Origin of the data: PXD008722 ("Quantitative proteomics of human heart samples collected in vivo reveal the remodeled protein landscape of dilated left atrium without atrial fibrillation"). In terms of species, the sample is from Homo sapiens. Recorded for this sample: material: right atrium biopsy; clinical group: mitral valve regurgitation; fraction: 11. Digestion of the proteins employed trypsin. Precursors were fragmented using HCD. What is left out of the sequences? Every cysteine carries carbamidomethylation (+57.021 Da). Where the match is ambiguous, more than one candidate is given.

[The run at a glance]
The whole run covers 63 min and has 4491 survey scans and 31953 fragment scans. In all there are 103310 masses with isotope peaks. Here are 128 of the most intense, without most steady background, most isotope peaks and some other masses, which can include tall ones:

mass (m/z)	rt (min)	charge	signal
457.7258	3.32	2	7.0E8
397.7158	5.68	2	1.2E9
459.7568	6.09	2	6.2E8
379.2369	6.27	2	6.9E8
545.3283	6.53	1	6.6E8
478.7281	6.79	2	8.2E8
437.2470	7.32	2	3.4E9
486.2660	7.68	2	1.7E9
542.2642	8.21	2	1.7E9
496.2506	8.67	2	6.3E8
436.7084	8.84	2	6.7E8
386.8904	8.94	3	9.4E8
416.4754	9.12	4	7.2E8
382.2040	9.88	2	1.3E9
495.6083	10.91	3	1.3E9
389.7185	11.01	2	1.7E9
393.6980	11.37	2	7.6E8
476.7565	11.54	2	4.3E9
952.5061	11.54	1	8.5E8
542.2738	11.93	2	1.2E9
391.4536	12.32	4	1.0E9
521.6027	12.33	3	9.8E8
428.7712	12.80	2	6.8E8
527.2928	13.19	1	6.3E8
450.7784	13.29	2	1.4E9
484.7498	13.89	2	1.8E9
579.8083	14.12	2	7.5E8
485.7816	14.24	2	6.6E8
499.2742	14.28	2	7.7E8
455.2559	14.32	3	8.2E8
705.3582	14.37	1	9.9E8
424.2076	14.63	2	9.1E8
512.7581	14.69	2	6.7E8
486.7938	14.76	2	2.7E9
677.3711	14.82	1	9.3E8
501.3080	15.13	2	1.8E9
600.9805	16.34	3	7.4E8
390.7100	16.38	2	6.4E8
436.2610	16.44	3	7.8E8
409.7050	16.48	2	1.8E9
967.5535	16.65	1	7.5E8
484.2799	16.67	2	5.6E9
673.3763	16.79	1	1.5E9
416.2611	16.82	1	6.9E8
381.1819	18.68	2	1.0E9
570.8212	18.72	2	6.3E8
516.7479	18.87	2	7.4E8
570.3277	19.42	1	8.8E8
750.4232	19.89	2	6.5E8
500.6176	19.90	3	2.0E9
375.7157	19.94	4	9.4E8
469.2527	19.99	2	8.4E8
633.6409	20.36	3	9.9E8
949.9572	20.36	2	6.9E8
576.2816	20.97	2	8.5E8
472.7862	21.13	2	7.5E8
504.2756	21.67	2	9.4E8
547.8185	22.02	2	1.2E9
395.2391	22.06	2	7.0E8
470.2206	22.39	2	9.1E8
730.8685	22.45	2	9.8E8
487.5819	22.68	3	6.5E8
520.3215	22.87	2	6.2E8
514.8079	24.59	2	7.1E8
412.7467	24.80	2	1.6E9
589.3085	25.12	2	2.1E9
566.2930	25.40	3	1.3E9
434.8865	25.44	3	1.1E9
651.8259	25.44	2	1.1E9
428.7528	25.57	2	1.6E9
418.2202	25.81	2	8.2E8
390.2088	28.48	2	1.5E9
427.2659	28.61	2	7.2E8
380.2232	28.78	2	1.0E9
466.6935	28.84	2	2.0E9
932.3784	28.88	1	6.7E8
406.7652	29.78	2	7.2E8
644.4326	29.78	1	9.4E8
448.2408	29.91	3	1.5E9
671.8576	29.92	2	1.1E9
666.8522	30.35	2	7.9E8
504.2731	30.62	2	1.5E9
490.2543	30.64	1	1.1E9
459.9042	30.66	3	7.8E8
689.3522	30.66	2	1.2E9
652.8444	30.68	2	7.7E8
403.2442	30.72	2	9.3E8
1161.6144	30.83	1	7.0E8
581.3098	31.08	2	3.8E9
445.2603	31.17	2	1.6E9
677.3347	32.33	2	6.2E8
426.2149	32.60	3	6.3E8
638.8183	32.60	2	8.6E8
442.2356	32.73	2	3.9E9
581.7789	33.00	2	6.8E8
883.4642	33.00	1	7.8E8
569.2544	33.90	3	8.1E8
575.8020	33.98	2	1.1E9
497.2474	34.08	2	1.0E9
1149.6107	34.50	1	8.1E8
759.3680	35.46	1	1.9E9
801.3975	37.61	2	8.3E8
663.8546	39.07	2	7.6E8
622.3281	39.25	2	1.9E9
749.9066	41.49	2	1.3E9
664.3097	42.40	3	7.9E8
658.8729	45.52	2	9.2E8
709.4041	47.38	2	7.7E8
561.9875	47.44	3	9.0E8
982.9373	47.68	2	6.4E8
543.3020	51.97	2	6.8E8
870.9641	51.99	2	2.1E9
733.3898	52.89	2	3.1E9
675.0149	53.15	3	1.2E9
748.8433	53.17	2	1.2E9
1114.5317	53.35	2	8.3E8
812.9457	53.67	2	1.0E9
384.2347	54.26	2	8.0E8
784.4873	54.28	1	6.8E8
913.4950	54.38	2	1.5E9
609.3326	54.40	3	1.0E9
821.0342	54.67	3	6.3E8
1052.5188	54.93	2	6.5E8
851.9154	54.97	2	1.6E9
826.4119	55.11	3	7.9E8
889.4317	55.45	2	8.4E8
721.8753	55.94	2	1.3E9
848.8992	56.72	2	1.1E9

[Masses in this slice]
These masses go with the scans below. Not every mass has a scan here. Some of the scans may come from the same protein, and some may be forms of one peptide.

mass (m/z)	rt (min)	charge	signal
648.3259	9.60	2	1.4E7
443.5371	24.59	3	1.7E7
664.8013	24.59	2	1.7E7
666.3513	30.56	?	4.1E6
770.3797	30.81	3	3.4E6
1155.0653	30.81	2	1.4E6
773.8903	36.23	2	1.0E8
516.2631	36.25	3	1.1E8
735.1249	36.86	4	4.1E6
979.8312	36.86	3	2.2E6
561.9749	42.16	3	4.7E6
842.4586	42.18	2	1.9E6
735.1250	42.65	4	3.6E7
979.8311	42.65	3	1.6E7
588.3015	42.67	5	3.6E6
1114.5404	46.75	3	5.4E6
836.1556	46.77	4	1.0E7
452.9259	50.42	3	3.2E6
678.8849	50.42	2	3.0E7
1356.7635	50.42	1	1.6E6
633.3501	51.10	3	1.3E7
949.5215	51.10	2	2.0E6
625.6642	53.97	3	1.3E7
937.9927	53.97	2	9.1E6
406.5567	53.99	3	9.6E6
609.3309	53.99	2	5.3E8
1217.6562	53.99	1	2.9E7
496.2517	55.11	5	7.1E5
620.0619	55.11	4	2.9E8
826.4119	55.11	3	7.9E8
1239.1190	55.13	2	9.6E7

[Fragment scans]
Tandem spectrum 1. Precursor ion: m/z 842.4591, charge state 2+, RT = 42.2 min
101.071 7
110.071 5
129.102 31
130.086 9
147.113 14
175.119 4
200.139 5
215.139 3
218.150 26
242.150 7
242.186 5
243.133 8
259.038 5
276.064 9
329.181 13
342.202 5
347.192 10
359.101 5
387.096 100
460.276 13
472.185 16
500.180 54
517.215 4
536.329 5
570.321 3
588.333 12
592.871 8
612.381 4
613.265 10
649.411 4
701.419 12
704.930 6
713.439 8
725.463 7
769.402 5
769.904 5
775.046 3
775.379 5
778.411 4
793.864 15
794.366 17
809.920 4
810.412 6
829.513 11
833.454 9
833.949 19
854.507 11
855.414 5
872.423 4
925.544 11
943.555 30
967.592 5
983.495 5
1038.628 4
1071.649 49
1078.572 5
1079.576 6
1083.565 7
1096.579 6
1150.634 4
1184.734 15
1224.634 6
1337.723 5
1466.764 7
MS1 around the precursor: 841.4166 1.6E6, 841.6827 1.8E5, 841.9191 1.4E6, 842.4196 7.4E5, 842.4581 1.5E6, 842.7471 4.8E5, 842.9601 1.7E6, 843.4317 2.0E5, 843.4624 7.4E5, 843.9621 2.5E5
Peak identities:
387.096 b3
500.180 b4
1071.649 y9
129.102 y1-H2O
943.555 y8
218.150 y2
833.949 precursor-NH3++
472.185 a4
1184.734 y10
147.113 y1
460.276 y4
329.181 y3-H2O
588.333 y5
701.419 y6
925.544 y8-H2O
829.513 y7
347.192 y3
613.265 b5
130.086 y1-NH3
833.454 precursor-H2O++
276.064 b2
592.871 y10++
243.133 internal LE
242.150 internal IQ
1466.764 b12
101.071 immonium Q
704.930 y12++
1224.634 b10
1096.579 b9
1079.576 b9-H2O isotope
769.904 b13++ isotope
359.101 a3
536.329 y9++
242.186 internal IK
1337.723 b11
200.139 y2-H2O
769.402 b13++
1078.572 b9-H2O
983.495 b8
649.411 y11++
215.139 internal LE-CO
570.321 y5-H2O
Proposed peptides:
* CDQ(-nh3)LIKNKIQLEAK (75%)
Source protein: Myosin-6 (MYH6, P13533) (or a close relative), if the peptide is right

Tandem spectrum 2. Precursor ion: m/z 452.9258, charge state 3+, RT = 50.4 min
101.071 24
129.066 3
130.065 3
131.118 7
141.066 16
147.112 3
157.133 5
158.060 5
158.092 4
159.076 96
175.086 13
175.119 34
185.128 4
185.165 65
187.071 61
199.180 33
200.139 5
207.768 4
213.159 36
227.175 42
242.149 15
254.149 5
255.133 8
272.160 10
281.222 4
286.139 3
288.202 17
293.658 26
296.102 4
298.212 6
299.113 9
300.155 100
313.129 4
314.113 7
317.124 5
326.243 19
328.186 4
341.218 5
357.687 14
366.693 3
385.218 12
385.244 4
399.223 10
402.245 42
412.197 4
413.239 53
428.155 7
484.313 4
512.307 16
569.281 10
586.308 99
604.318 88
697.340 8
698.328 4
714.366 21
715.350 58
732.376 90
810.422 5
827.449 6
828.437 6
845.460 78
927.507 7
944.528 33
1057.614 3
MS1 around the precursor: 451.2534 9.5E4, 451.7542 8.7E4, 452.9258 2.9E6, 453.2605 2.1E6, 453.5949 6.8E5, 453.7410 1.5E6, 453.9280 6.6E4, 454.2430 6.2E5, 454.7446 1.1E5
Peak identities:
300.155 b3
586.308 y4-H2O
159.076 a2
732.376 y5
604.318 y4
845.460 y6
185.165 internal LV-CO
187.071 b2
715.350 y5-NH3
413.239 b4
402.245 y3
227.175 internal LL
213.159 internal LV
175.119 y1
199.180 internal LL-CO
944.528 y7
101.071 immonium Q
326.243 internal LLV
288.202 y2
512.307 b5
242.149 internal IQ
385.218 y3-NH3
272.160 a3
927.507 y7-NH3
828.437 y6-NH3
298.212 internal ALL
341.218 internal VIQ
157.133 internal AL-CO
317.124 internal W(ox)N
385.244 a4
158.092 y1-NH3
484.313 a5
185.128 internal AL
366.693 y5++
1057.614 y8
Proposed peptides:
* DALLVIQW(ox)NIR (90%)
Source protein: Myosin-6 (MYH6, P13533)

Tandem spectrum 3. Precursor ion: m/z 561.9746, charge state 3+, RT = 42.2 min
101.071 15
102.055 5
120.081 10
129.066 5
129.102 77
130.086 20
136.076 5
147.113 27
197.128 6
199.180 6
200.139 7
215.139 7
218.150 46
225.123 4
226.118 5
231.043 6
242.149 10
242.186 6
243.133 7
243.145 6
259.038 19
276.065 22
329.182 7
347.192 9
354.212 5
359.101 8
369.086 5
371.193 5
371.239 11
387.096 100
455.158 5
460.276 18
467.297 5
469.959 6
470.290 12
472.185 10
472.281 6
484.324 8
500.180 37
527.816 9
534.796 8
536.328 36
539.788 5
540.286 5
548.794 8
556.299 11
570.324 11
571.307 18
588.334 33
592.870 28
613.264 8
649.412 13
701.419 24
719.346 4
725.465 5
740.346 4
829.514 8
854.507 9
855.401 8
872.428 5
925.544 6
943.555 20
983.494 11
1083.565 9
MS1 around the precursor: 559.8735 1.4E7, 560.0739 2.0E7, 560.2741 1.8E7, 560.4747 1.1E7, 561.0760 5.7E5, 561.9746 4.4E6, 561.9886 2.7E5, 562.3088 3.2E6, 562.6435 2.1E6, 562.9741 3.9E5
Peak identities:
387.096 b3
129.102 y1-H2O
218.150 y2
500.180 b4
536.328 y9++
588.334 y5
592.870 y10++
147.113 y1
701.419 y6
276.065 b2
943.555 y8
130.086 y1-NH3
571.307 y5-NH3
460.276 y4
101.071 immonium Q
649.412 y11++
470.290 y12+++
371.239 internal KNK
556.299 precursor-NH3+++
570.324 y5-H2O
983.494 b8
242.149 internal IQ
472.185 a4
347.192 y3
527.816 y9-NH3++
359.101 a3
613.264 b5
829.514 y7
548.794 b9++
855.401 b7
484.324 internal IKNK
243.133 internal LE
329.182 y3-H2O
200.139 y2-H2O
215.139 internal LE-CO
243.145 internal KN
472.281 y8++
925.544 y8-H2O
197.128 internal Q(-nh3)L-CO
242.186 internal IK
102.055 immonium E
369.086 b3-H2O
540.286 b9-NH3++
371.193 internal QLE
539.788 b9-H2O++
225.123 internal Q(-nh3)L
Proposed peptides:
* CDQ(-nh3)LIKNKIQLEAK (75%)
Source protein: Myosin-6 (MYH6, P13533) (or a close relative), if the peptide is right

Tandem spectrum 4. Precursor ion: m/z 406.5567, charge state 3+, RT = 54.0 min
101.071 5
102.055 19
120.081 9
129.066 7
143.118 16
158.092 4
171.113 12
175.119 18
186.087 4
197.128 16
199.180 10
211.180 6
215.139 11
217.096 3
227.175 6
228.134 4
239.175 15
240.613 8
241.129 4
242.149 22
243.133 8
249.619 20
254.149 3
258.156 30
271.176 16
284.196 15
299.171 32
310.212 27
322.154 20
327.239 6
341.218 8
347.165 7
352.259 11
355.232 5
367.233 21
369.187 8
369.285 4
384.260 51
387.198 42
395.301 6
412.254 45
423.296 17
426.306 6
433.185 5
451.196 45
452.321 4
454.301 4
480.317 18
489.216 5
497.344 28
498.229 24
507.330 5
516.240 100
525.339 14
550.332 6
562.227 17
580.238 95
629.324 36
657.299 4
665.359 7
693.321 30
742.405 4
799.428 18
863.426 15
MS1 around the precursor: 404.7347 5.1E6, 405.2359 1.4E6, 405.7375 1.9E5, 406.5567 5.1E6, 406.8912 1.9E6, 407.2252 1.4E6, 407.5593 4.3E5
Peak identities:
516.240 y4-CH4SO
580.238 y4
384.260 a5
451.196 y3
412.254 b5
387.198 y3-CH4SO
629.324 y5-CH4SO
258.156 y2-CH4SO
693.321 y5
497.344 a6
242.149 b3
322.154 y2
102.055 immonium E
175.119 y1
799.428 y7-CH4SO
562.227 y4-H2O
284.196 internal GLL
863.426 y7
525.339 b6
341.218 internal GLLG
129.066 b2
347.165 y5++
327.239 a4
507.330 b6-H2O
433.185 y3-H2O
101.071 a2
355.232 b4
158.092 y1-NH3
742.405 y6-CH4SO
217.096 y3-H2O++
Proposed peptides:
* AGLLGLLEEM(ox)R (99%)
Source protein: Myosin-6 (MYH6, P13533) (or a close relative)

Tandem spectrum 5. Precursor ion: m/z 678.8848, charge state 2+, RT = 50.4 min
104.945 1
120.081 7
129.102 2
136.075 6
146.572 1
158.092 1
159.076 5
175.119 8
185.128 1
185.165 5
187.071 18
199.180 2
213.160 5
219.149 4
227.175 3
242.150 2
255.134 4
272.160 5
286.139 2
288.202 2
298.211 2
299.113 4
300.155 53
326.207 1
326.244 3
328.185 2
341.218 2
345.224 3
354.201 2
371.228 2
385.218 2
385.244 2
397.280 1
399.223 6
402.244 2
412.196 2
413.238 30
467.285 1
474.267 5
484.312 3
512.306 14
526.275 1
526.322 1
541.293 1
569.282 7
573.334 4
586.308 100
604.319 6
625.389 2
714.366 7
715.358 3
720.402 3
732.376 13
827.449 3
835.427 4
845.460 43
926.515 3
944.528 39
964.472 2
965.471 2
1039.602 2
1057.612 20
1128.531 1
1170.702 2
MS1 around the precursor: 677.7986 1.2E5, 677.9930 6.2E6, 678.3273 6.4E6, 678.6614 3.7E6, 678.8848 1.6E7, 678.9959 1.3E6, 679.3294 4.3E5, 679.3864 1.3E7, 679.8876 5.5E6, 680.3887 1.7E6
Same neutral mass as scan 2, at another charge and at about the same time. Recurring here: that scan's y1, y2, y3, y4, y5, y6, y7 and y8.
Peak identities:
586.308 y4-H2O
300.155 b3
845.460 y6
944.528 y7
413.238 b4
1057.612 y8
187.071 b2
512.306 b5
732.376 y5
175.119 y1
604.319 y4
272.160 a3
159.076 a2
185.165 internal LV-CO
213.160 internal LV
227.175 internal LL
484.312 a5
326.244 internal LLV
385.244 a4
199.180 internal LL-CO
288.202 y2
1170.702 y9
298.211 internal ALL
402.244 y3
385.218 y3-NH3
242.150 internal IQ
625.389 b6
341.218 internal VIQ
397.280 internal ALLV
185.128 internal AL
158.092 y1-NH3
Proposed peptides:
* DALLVIQW(ox)NIR (90%)
Source protein: Myosin-6 (MYH6, P13533)

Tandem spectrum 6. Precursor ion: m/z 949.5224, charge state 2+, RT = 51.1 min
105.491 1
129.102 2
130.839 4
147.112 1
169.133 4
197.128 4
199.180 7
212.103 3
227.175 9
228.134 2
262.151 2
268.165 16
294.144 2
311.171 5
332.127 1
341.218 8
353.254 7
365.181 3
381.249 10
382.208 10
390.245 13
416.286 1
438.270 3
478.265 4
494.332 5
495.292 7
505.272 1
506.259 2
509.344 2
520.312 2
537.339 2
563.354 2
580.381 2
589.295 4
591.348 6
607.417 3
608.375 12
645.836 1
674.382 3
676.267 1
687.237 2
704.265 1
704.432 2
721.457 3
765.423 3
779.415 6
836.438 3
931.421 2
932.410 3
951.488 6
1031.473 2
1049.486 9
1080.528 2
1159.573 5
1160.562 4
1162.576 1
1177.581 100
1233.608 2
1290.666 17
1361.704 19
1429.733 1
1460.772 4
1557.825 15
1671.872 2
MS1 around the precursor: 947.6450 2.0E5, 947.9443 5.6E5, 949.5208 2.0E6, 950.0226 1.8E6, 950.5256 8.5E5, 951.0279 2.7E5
Peak identities:
1177.581 y10
1361.704 y12
1290.666 y11
268.165 internal PVA
1557.825 y14
390.245 y3
608.375 b6
382.208 internal NPVA
381.249 internal PVAI
227.175 b2
341.218 b3
199.180 a2
779.415 y14++
591.348 b6-NH3
951.488 y8
311.171 internal NPV
1159.573 y10-H2O
169.133 internal PV-CO
589.295 y10++
197.128 internal PV
1160.562 y10-NH3
1460.772 y13
721.457 b7
438.270 b4
765.423 y6
836.438 y15++
212.103 internal NP
1671.872 y15
228.134 internal LN
537.339 b5
704.432 b7-NH3
1080.528 y9
509.344 a5
129.102 y1-H2O
580.381 a6
520.312 b5-NH3
505.272 y4
645.836 y11++
147.112 y1
Proposed peptides:
* ILNPVAIPEGQ(deam)FIDSRK (98%)
Source protein: Myosin-6 (MYH6, P13533)

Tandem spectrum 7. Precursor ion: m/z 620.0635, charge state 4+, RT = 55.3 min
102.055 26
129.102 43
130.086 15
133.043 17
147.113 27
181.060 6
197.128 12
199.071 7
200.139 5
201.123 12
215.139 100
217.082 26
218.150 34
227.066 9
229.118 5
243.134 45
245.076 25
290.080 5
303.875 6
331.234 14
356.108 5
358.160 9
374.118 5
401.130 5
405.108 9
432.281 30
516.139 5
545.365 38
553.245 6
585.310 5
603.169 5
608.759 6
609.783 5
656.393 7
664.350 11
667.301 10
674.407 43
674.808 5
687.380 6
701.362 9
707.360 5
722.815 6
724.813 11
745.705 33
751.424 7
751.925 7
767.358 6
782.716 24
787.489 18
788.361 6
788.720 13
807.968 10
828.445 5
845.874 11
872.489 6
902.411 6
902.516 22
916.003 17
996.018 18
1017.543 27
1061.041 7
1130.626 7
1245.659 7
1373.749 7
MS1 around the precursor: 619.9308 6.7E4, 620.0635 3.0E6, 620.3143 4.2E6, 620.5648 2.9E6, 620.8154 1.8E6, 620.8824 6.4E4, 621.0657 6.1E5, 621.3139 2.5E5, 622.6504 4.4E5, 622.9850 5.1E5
Peak identities:
215.139 a2
243.134 b2
674.407 y6
129.102 y1-H2O
545.365 y5
218.150 y2
745.705 y19+++
432.281 y4
147.113 y1
1017.543 y9
217.082 internal SE
102.055 immonium E
245.076 internal ED
902.516 y8
787.489 y7
996.018 y17++
133.043 immonium C(cam)
916.003 y16++
130.086 y1-NH3
331.234 y3
788.720 y20+++
201.123 y2-NH3
664.350 y17+++
845.874 b14++
807.968 y14++
227.066 internal ED-H2O
358.160 b3
405.108 internal DEC
199.071 internal SE-H2O
751.925 y13++ isotope
1245.659 y11
751.424 y13++
656.393 y6-H2O
1130.626 y10
1373.749 y12
872.489 y15++
687.380 y12++
788.361 b13++
902.411 b15++
229.118 internal DI
707.360 y18+++
200.139 y2-H2O
290.080 internal EC
356.108 internal EDE-H2O
374.118 internal EDE
Proposed peptides:
* LEDECSELKKDIDDLELTLAK (99%)
Source protein: Myosin-6 (MYH6, P13533) (or a close relative)

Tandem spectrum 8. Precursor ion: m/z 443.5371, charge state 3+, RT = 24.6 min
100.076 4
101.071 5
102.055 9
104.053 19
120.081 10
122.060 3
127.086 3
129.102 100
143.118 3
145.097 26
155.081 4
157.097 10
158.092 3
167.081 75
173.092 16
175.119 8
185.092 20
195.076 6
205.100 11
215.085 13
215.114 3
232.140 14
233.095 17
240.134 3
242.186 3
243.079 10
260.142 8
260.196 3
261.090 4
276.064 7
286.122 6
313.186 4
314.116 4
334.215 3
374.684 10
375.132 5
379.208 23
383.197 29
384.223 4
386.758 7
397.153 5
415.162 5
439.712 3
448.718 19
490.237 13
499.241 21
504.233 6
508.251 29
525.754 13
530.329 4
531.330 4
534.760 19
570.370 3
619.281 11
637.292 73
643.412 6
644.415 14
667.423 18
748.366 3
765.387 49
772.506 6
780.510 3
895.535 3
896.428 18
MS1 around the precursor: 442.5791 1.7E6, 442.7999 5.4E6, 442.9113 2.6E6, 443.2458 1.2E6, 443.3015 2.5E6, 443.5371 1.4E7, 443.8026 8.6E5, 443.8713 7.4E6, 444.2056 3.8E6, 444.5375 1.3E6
Peak identities:
637.292 y5
765.387 y6
383.197 y6++
508.251 y4
379.208 y3
499.241 y8++
104.053 immonium M
448.718 y7++
534.760 y9++
896.428 y7
233.095 a2
232.140 y2
525.754 y9-H2O++
490.237 y4-H2O
619.281 y5-H2O
374.684 y6-NH3++
243.079 b2-H2O
120.081 immonium F
102.055 a1
175.119 y1
260.142 internal MK
415.162 b4-H2O
314.116 b3-H2O
261.090 b2
158.092 y1-NH3
439.712 y7-H2O++
215.114 y2-NH3
748.366 y6-NH3
Proposed peptides:
* EMATMKEEFGR (99%)
Source protein: Myosin-6 (MYH6, P13533)
Looks chimeric with: TAVCDIPPRGLK, charge 3, m/z 442.91; its peaks: b2 173.092, y2 260.196, y5 570.370, y6 667.423, y7 780.510, y8 895.535

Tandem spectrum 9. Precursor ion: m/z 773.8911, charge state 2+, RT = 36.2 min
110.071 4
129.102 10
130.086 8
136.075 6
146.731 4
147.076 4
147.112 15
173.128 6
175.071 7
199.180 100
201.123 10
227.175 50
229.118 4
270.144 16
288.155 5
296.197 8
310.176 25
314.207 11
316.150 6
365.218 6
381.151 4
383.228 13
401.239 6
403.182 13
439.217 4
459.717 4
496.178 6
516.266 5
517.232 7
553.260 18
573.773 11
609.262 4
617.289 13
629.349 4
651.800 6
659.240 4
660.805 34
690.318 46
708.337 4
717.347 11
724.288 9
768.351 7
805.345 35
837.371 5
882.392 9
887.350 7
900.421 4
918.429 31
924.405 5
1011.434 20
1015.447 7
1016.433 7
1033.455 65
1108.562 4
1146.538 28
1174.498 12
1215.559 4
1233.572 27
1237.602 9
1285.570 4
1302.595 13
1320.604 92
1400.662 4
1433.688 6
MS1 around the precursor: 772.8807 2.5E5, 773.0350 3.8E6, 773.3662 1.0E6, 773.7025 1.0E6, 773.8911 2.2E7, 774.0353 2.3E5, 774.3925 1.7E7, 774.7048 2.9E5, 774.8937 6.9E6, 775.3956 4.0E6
Peak identities:
199.180 a2
1320.604 y11
1033.455 y8
227.175 b2
690.318 y5
805.345 y6
660.805 y11++
918.429 y7
1146.538 y9
1233.572 y10
310.176 y2
553.260 y4
270.144 internal LSS-H2O
147.112 y1
383.228 b4-H2O
617.289 y10++
403.182 internal SSLD
1302.595 y11-H2O
314.207 b3
717.347 y12++
573.773 y9++
129.102 y1-H2O
201.123 internal LS
1237.602 b11
296.197 b3-H2O
130.086 y1-NH3
175.071 internal SS
1015.447 y8-H2O
1016.433 y8-NH3
517.232 y8++
173.128 internal LS-CO
1433.688 y12
496.178 internal DHNQ(deam)
651.800 y11-H2O++
401.239 b4
316.150 internal SLD
136.075 immonium Y
288.155 internal LSS
629.349 b6
708.337 y12-H2O++
229.118 internal LD
381.151 internal HNQ(deam)
1215.559 y10-H2O
900.421 y7-H2O
110.071 immonium H
1108.562 b10
459.717 y7++
1400.662 b12
439.217 y3
147.076 internal SS-CO
Proposed peptides:
* LLSSLDIDHNQ(deam)YK (99%)
Source protein: Myosin-6 (MYH6, P13533) (or a close relative)

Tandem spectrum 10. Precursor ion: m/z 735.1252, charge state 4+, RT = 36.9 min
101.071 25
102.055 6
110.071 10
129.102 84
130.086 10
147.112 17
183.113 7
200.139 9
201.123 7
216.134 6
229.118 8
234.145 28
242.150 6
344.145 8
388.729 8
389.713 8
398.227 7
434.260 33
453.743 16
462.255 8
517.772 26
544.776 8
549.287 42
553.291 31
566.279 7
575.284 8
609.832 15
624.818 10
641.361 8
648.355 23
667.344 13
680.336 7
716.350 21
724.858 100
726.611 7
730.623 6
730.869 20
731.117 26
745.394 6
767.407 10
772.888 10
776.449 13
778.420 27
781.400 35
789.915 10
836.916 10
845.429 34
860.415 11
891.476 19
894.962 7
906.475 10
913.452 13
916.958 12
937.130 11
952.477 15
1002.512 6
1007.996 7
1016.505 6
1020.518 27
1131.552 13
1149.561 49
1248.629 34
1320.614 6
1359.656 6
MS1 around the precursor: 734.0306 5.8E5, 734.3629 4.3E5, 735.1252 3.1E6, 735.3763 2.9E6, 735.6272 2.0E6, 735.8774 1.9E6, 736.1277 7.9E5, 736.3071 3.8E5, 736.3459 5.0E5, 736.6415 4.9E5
Peak identities:
724.858 b13++
129.102 y1-H2O
1149.561 y10
549.287 y5
781.400 b14++
845.429 b15++
1248.629 y11
434.260 y4
553.291 b10++
234.145 y2
1020.518 y9
778.420 b7
517.772 b9++
731.117 precursor-NH3++++ isotope
101.071 immonium Q
648.355 y6
716.350 b13-NH3++
730.869 precursor-NH3++++
891.476 y8
147.112 y1
453.743 b8++
609.832 b11++
952.477 y17++
776.449 y7
667.344 b12++
913.452 y24+++
1131.552 y10-H2O
916.958 y16++
937.130 y25+++
860.415 y15++
624.818 y11++
130.086 y1-NH3
836.916 b15-NH3++
110.071 immonium H
772.888 b14-NH3++
906.475 b8
200.139 b2
544.776 b10-NH3++
575.284 y10++
229.118 internal LD
641.361 b6
389.713 b7++
344.145 internal LDD
388.729 y7++
1007.996 y18-NH3++
680.336 y12-NH3++
183.113 b2-NH3
201.123 internal SL
566.279 y10-H2O++
894.962 b16++
1002.512 y9-H2O
745.394 y13++
216.134 y2-H2O
730.623 precursor-H2O++++
1016.505 y18++
102.055 immonium E
1359.656 y12-NH3
242.150 internal LQ
Proposed peptides:
* KALQEAHQQALDDLQVEEDKVN(deam)SLSK (99%)
Source protein: Myosin-6 (MYH6, P13533)

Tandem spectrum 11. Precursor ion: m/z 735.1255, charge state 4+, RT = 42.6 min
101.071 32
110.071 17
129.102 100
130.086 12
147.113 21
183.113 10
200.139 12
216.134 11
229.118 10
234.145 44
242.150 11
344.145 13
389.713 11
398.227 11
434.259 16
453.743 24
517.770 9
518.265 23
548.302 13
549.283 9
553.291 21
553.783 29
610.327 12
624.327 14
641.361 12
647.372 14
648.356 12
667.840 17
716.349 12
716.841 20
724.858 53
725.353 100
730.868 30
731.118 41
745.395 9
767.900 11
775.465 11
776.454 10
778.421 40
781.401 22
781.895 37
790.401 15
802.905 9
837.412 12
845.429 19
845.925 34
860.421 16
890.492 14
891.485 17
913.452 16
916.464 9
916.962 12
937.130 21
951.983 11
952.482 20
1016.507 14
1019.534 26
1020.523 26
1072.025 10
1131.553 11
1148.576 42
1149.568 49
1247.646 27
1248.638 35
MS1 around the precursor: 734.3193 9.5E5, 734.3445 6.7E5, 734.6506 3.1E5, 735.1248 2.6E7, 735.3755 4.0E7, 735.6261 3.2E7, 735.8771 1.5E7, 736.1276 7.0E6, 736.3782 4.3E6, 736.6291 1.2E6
The same precursor as scan 10, but 6 min later. A modification may sit on another residue here, which would move the fragments between the two sites. Recurring here: scan 10's y4, y13++, y15++, y16++, y17++, y18++, y24+++ and y25+++.
Peak identities:
129.102 y1-H2O
724.858 b13++
234.145 y2
1148.576 y10
731.118 precursor-NH3++++ isotope
778.421 b7
845.925 b15++
101.071 immonium Q
730.868 precursor-NH3++++
1247.646 y11
1019.534 y9
453.743 b8++
781.401 b14++
553.291 b10++
147.113 y1
937.130 y25+++
952.482 y17++
110.071 immonium H
860.421 y15++
434.259 y4
913.452 y24+++
647.372 y6
624.327 y11++
890.492 y8
1016.507 y18++
548.302 y5
344.145 internal LDD
916.962 y16++
130.086 y1-NH3
641.361 b6
200.139 b2
716.349 b13-NH3++
837.412 b15-NH3++
1131.553 y10-NH3
216.134 y2-H2O
775.465 y7
389.713 b7++
242.150 internal LQ
229.118 internal LD
1072.025 y19-NH3++
183.113 b2-NH3
745.395 y13++
517.770 b9++
802.905 y14++
Proposed peptides:
* KALQEAHQQALDDLQ(deam)VEEDKVNSLSK (85%)
* KALQEAHQQ(deam)ALDDLQVEEDKVNSLSK (10%)
Too few site-determining ions to place the modification firmly.
Source protein: Myosin-6 (MYH6, P13533)

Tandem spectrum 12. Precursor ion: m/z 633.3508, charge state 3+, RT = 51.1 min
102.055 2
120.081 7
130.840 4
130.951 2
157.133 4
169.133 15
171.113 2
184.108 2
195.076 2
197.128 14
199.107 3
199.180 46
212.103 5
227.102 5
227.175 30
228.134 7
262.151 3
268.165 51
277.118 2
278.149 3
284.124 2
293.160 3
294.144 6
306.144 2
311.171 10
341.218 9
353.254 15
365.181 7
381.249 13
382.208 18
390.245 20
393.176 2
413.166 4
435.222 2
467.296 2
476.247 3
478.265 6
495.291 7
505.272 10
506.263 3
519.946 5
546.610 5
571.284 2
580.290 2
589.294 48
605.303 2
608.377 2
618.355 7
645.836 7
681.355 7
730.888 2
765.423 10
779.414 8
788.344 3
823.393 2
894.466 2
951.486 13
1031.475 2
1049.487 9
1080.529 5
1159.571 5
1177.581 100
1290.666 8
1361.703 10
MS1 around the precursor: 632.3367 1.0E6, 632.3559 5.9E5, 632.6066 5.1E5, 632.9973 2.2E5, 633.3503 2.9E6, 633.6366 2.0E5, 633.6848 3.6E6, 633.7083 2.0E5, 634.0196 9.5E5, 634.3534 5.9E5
The same neutral mass as scan 6, at another charge and at about the same time. Shared peaks include that scan's y8, y9, y10, y10++, y11, y11++, y12 and y14++.
Peak identities:
1177.581 y10
268.165 internal PVA
589.294 y10++
199.180 a2
227.175 b2
390.245 y3
382.208 internal NPVA
169.133 internal PV-CO
197.128 internal PV
951.486 y8
381.249 internal PVAI
765.423 y6
1361.703 y12
311.171 internal NPV
505.272 y4
341.218 b3
779.414 y14++
1290.666 y11
618.355 y5
120.081 immonium F
228.134 internal LN
681.355 y12++
645.836 y11++
212.103 internal NP
1080.529 y9
227.102 internal PE
1159.571 y10-H2O
519.946 y14+++
413.166 internal PEGQ(deam)
199.107 internal PE-CO
476.247 y8++
580.290 y10-H2O++
102.055 immonium E
730.888 y13++
608.377 b6
184.108 internal NP-CO
894.466 y7
171.113 internal VA
284.124 internal PEG
277.118 internal Q(deam)F
Proposed peptides:
* ILNPVAIPEGQ(deam)FIDSRK (99%)
Source protein: Myosin-6 (MYH6, P13533)

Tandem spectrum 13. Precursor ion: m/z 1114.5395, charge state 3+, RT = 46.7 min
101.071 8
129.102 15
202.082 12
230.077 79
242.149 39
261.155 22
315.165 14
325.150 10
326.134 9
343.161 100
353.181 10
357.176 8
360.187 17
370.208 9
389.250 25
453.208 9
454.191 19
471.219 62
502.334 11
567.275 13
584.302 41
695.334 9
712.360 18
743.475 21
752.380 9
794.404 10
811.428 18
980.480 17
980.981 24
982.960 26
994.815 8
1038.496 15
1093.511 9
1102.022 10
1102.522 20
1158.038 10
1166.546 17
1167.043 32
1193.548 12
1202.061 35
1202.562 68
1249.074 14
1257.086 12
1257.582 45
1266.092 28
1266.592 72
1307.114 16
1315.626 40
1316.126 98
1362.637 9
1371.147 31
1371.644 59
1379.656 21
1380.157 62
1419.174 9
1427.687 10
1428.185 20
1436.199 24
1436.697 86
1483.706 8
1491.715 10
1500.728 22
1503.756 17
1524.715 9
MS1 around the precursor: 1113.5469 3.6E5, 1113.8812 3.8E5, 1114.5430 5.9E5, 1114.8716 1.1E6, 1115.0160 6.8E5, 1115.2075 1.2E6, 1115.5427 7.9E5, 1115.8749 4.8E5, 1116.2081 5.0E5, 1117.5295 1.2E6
Peak identities:
343.161 b3
1316.126 y22++ isotope
230.077 b2
1266.592 y21++ isotope
1202.562 y20++ isotope
1380.157 y23++ isotope
471.219 b4
1371.644 y23-NH3++ isotope
1257.582 y21-NH3++
584.302 b5
1315.626 y22++
242.149 internal LQ
1202.061 y20++
1167.043 y19++ isotope
1371.147 y23-NH3++
1266.092 y21++
389.250 y3
980.981 y16++ isotope
1436.199 y24++
261.155 y2
743.475 y6
1379.656 y23++
1428.185 y24-NH3++ isotope
1102.522 y18++ isotope
454.191 b4-NH3
712.360 b6
811.428 b7
980.480 y16++
1166.546 y19++
1503.756 y12
1307.114 y22-NH3++
129.102 y1-H2O
315.165 a3
567.275 b5-NH3
202.082 a2
1193.548 y20-NH3++
1257.086 y21-H2O++
502.334 y4
1491.715 y25-NH3++
1158.038 y19-NH3++
1427.687 y24-NH3++
794.404 b7-NH3
1102.022 y18++
325.150 b3-H2O
752.380 y12++
370.208 internal QLQ
1093.511 y18-NH3++
695.334 b6-NH3
453.208 b4-H2O
326.134 b3-NH3
357.176 internal DLQ
101.071 immonium Q
Proposed peptides:
* NDLQLQVQAEQDNLNDAEERCDQLIKNK (99%)
Source protein: Myosin-6 (MYH6, P13533)

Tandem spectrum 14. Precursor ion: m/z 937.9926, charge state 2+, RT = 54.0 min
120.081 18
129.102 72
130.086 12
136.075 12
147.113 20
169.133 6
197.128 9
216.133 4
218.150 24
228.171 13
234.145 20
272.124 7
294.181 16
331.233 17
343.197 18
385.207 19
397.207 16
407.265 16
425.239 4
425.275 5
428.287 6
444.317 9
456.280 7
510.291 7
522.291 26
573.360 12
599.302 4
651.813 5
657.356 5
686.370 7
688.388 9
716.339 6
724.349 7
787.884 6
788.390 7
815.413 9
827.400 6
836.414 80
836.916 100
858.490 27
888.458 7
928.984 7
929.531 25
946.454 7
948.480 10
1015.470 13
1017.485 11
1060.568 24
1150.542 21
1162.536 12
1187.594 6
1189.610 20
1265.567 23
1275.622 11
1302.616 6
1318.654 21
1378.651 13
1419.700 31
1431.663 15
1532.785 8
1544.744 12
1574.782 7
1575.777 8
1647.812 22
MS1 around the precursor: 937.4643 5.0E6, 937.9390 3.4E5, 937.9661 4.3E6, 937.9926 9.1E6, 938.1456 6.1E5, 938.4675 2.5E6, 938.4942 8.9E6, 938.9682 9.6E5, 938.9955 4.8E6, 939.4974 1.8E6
Peak identities:
129.102 y1-H2O
1419.700 y13
858.490 y8
929.531 y9
1060.568 y10
218.150 y2
1647.812 y15
1318.654 y12
1189.610 y11
147.113 y1
343.197 b3
331.233 y3
1431.663 b13
228.171 b2
1544.744 b14
130.086 y1-NH3
573.360 y5
1017.485 b9
444.317 y4
815.413 b7
688.388 y6
1532.785 y14
686.370 b6
456.280 b4
928.984 precursor-H2O++
888.458 y16++
946.454 b8
428.287 a4
716.339 b13++
1302.616 b12
1187.594 b11
651.813 b12++
Proposed peptides:
* VKN(deam)LTEEMAGLDEIIAK (99%)
Source protein: Myosin-6 (MYH6, P13533) (or a close relative)

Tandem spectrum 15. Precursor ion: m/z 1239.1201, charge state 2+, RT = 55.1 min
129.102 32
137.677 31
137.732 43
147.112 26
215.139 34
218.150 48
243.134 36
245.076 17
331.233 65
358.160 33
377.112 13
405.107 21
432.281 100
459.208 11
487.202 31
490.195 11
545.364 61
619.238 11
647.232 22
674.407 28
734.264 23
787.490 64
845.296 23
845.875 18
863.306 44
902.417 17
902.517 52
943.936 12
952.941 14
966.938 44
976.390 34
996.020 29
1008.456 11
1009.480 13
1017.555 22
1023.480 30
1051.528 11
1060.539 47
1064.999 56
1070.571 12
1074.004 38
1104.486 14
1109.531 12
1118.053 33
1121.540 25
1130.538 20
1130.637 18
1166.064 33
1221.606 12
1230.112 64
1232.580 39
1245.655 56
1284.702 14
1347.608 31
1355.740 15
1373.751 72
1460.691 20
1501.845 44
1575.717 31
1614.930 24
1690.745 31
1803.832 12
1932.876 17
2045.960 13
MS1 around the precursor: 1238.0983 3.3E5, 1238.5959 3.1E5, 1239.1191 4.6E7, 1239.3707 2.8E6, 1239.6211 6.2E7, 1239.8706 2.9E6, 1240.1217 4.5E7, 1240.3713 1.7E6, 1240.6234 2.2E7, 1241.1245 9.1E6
Same neutral mass as scan 7, in a different charge state and at about the same time. Shared peaks include that scan's y5, y6, y7, y8, y10, y11, y12 and y17++.
Peak identities:
432.281 y4
1373.751 y12
331.233 y3
787.490 y7
1230.112 precursor-H2O++
545.364 y5
1064.999 b18-H2O++
1245.655 y11
902.517 y8
218.150 y2
1060.539 y18++
1501.845 y13
863.306 b7
966.938 b16++
1232.580 b10
1074.004 b18++
243.134 b2
215.139 a2
976.390 b8
358.160 b3
1118.053 y19++
1166.064 b20++
129.102 y1-H2O
1575.717 b13
1347.608 b11
1690.745 b14
487.202 b4
1023.480 b17++
996.020 y17++
674.407 y6
147.112 y1
1121.540 b19-H2O++
1614.930 y14
734.264 b6
845.296 b7-H2O
647.232 b5
405.107 internal DEC
1130.538 b19++
1460.691 b12
845.875 b14++
1130.637 y10
902.417 b15++
1932.876 b16
245.076 internal ED
1355.740 y12-H2O
1104.486 b9
2045.960 b17
377.112 internal ECS
1109.531 y19-NH3++
1803.832 b15
1051.528 y18-H2O++
459.208 a4
490.195 internal CSEL
619.238 a5
Proposed peptides:
* LEDECSELKKDIDDLELTLAK (99%)
Source protein: Myosin-6 (MYH6, P13533) (or a close relative)

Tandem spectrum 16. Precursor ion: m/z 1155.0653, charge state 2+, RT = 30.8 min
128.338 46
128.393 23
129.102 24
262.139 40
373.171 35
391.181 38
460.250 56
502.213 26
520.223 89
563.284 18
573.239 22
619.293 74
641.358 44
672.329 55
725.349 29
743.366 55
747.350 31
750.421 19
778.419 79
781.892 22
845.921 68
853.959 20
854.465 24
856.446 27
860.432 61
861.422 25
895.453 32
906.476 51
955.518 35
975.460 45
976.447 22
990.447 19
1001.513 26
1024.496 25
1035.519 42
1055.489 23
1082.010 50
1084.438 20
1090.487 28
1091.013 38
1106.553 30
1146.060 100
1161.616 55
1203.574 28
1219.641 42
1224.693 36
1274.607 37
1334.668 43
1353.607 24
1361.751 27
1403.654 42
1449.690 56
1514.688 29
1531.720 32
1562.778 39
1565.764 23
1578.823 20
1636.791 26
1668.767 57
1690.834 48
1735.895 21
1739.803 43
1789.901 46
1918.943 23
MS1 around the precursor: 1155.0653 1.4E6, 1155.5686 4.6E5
Relative to scan 10, this peptide measures about 628.36 Da lighter. Recurring here: scan 10's b6, b7 and b8.
Peak identities:
1146.060 precursor-H2O++
520.223 y4
778.419 b7
619.293 y5
845.921 b15++
860.432 y7
1668.767 y14
1449.690 b13
906.476 b8
1082.010 b19++
1690.834 b15
1789.901 b16
975.460 y8
641.358 b6
1739.803 y15
1334.668 b12
1403.654 y12
1219.641 b11
1035.519 b9
262.139 y2
1562.778 b14
1091.013 y19++
391.181 y3
1274.607 y11
373.171 y3-H2O
1531.720 y13
895.453 b16++
747.350 y6
1106.553 b10
725.349 b13++
1514.688 y13-NH3
1090.487 y9
1203.574 y10
502.213 y4-H2O
1024.496 b18++
129.102 y1-H2O
1055.489 y18++
1918.943 b17
781.892 b14++
750.421 a7
990.447 y17-NH3++
Proposed peptides:
* KALQEAHQQ(deam)ALDDLQVEEDK (99%)
Source protein: Myosin-6 (MYH6, P13533)

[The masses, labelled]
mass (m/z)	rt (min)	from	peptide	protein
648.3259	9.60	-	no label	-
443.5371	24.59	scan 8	EMATMKEEFGR	MYH6
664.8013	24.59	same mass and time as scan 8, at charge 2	EMATMKEEFGR	MYH6
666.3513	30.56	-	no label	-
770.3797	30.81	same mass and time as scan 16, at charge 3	KALQEAHQQ(deam)ALDDLQVEEDK	MYH6
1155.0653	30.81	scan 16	KALQEAHQQ(deam)ALDDLQVEEDK	MYH6
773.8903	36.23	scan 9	LLSSLDIDHNQ(deam)YK	MYH6 (or a close relative)
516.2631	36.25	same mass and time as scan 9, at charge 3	LLSSLDIDHNQ(deam)YK	MYH6 (or a close relative)
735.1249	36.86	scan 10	KALQEAHQQALDDLQVEEDKVN(deam)SLSK	MYH6
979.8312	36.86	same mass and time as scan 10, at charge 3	KALQEAHQQALDDLQVEEDKVN(deam)SLSK	MYH6
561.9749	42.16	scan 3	CDQ(-nh3)LIKNKIQLEAK (uncertain)	MYH6 (or a close relative), if the peptide is right
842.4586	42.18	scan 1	CDQ(-nh3)LIKNKIQLEAK (uncertain)	MYH6 (or a close relative), if the peptide is right
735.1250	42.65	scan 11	KALQEAHQQALDDLQ(deam)VEEDKVNSLSK (site uncertain)	MYH6
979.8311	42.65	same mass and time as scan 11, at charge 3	KALQEAHQQALDDLQ(deam)VEEDKVNSLSK (site uncertain)	MYH6
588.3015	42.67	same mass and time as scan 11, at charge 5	KALQEAHQQALDDLQ(deam)VEEDKVNSLSK (site uncertain)	MYH6
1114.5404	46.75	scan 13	NDLQLQVQAEQDNLNDAEERCDQLIKNK	MYH6
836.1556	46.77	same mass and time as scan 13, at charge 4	NDLQLQVQAEQDNLNDAEERCDQLIKNK	MYH6
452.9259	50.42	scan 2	DALLVIQW(ox)NIR	MYH6
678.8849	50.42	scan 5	DALLVIQW(ox)NIR	MYH6
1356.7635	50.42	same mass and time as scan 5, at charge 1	DALLVIQW(ox)NIR	MYH6
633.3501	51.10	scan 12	ILNPVAIPEGQ(deam)FIDSRK	MYH6
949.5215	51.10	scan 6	ILNPVAIPEGQ(deam)FIDSRK	MYH6
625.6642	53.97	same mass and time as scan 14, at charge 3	VKN(deam)LTEEMAGLDEIIAK	MYH6 (or a close relative)
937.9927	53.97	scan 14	VKN(deam)LTEEMAGLDEIIAK	MYH6 (or a close relative)
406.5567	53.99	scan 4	AGLLGLLEEM(ox)R	MYH6 (or a close relative)
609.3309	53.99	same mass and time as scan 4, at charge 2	AGLLGLLEEM(ox)R	MYH6 (or a close relative)
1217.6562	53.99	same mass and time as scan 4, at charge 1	AGLLGLLEEM(ox)R	MYH6 (or a close relative)
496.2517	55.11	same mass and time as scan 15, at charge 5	LEDECSELKKDIDDLELTLAK	MYH6 (or a close relative)
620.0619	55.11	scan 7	LEDECSELKKDIDDLELTLAK	MYH6 (or a close relative)
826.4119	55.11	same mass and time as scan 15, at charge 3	LEDECSELKKDIDDLELTLAK	MYH6 (or a close relative)
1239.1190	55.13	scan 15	LEDECSELKKDIDDLELTLAK	MYH6 (or a close relative)

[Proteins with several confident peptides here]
- Scans 2, 4, 5, 6, 7, 8, 9, 10, 11, 12, 13, 14, 15 and 16: 10 peptides of Myosin-6 (MYH6, P13533). These scans cover residues 726-742, 747-759, 769-779, 811-821, 850-860, 887-914, 945-965, 977-993 and 999-1024 of its 1939 residues. 4 of the peptides could also come from a close relative. Scans 1 and 3 may belong here too.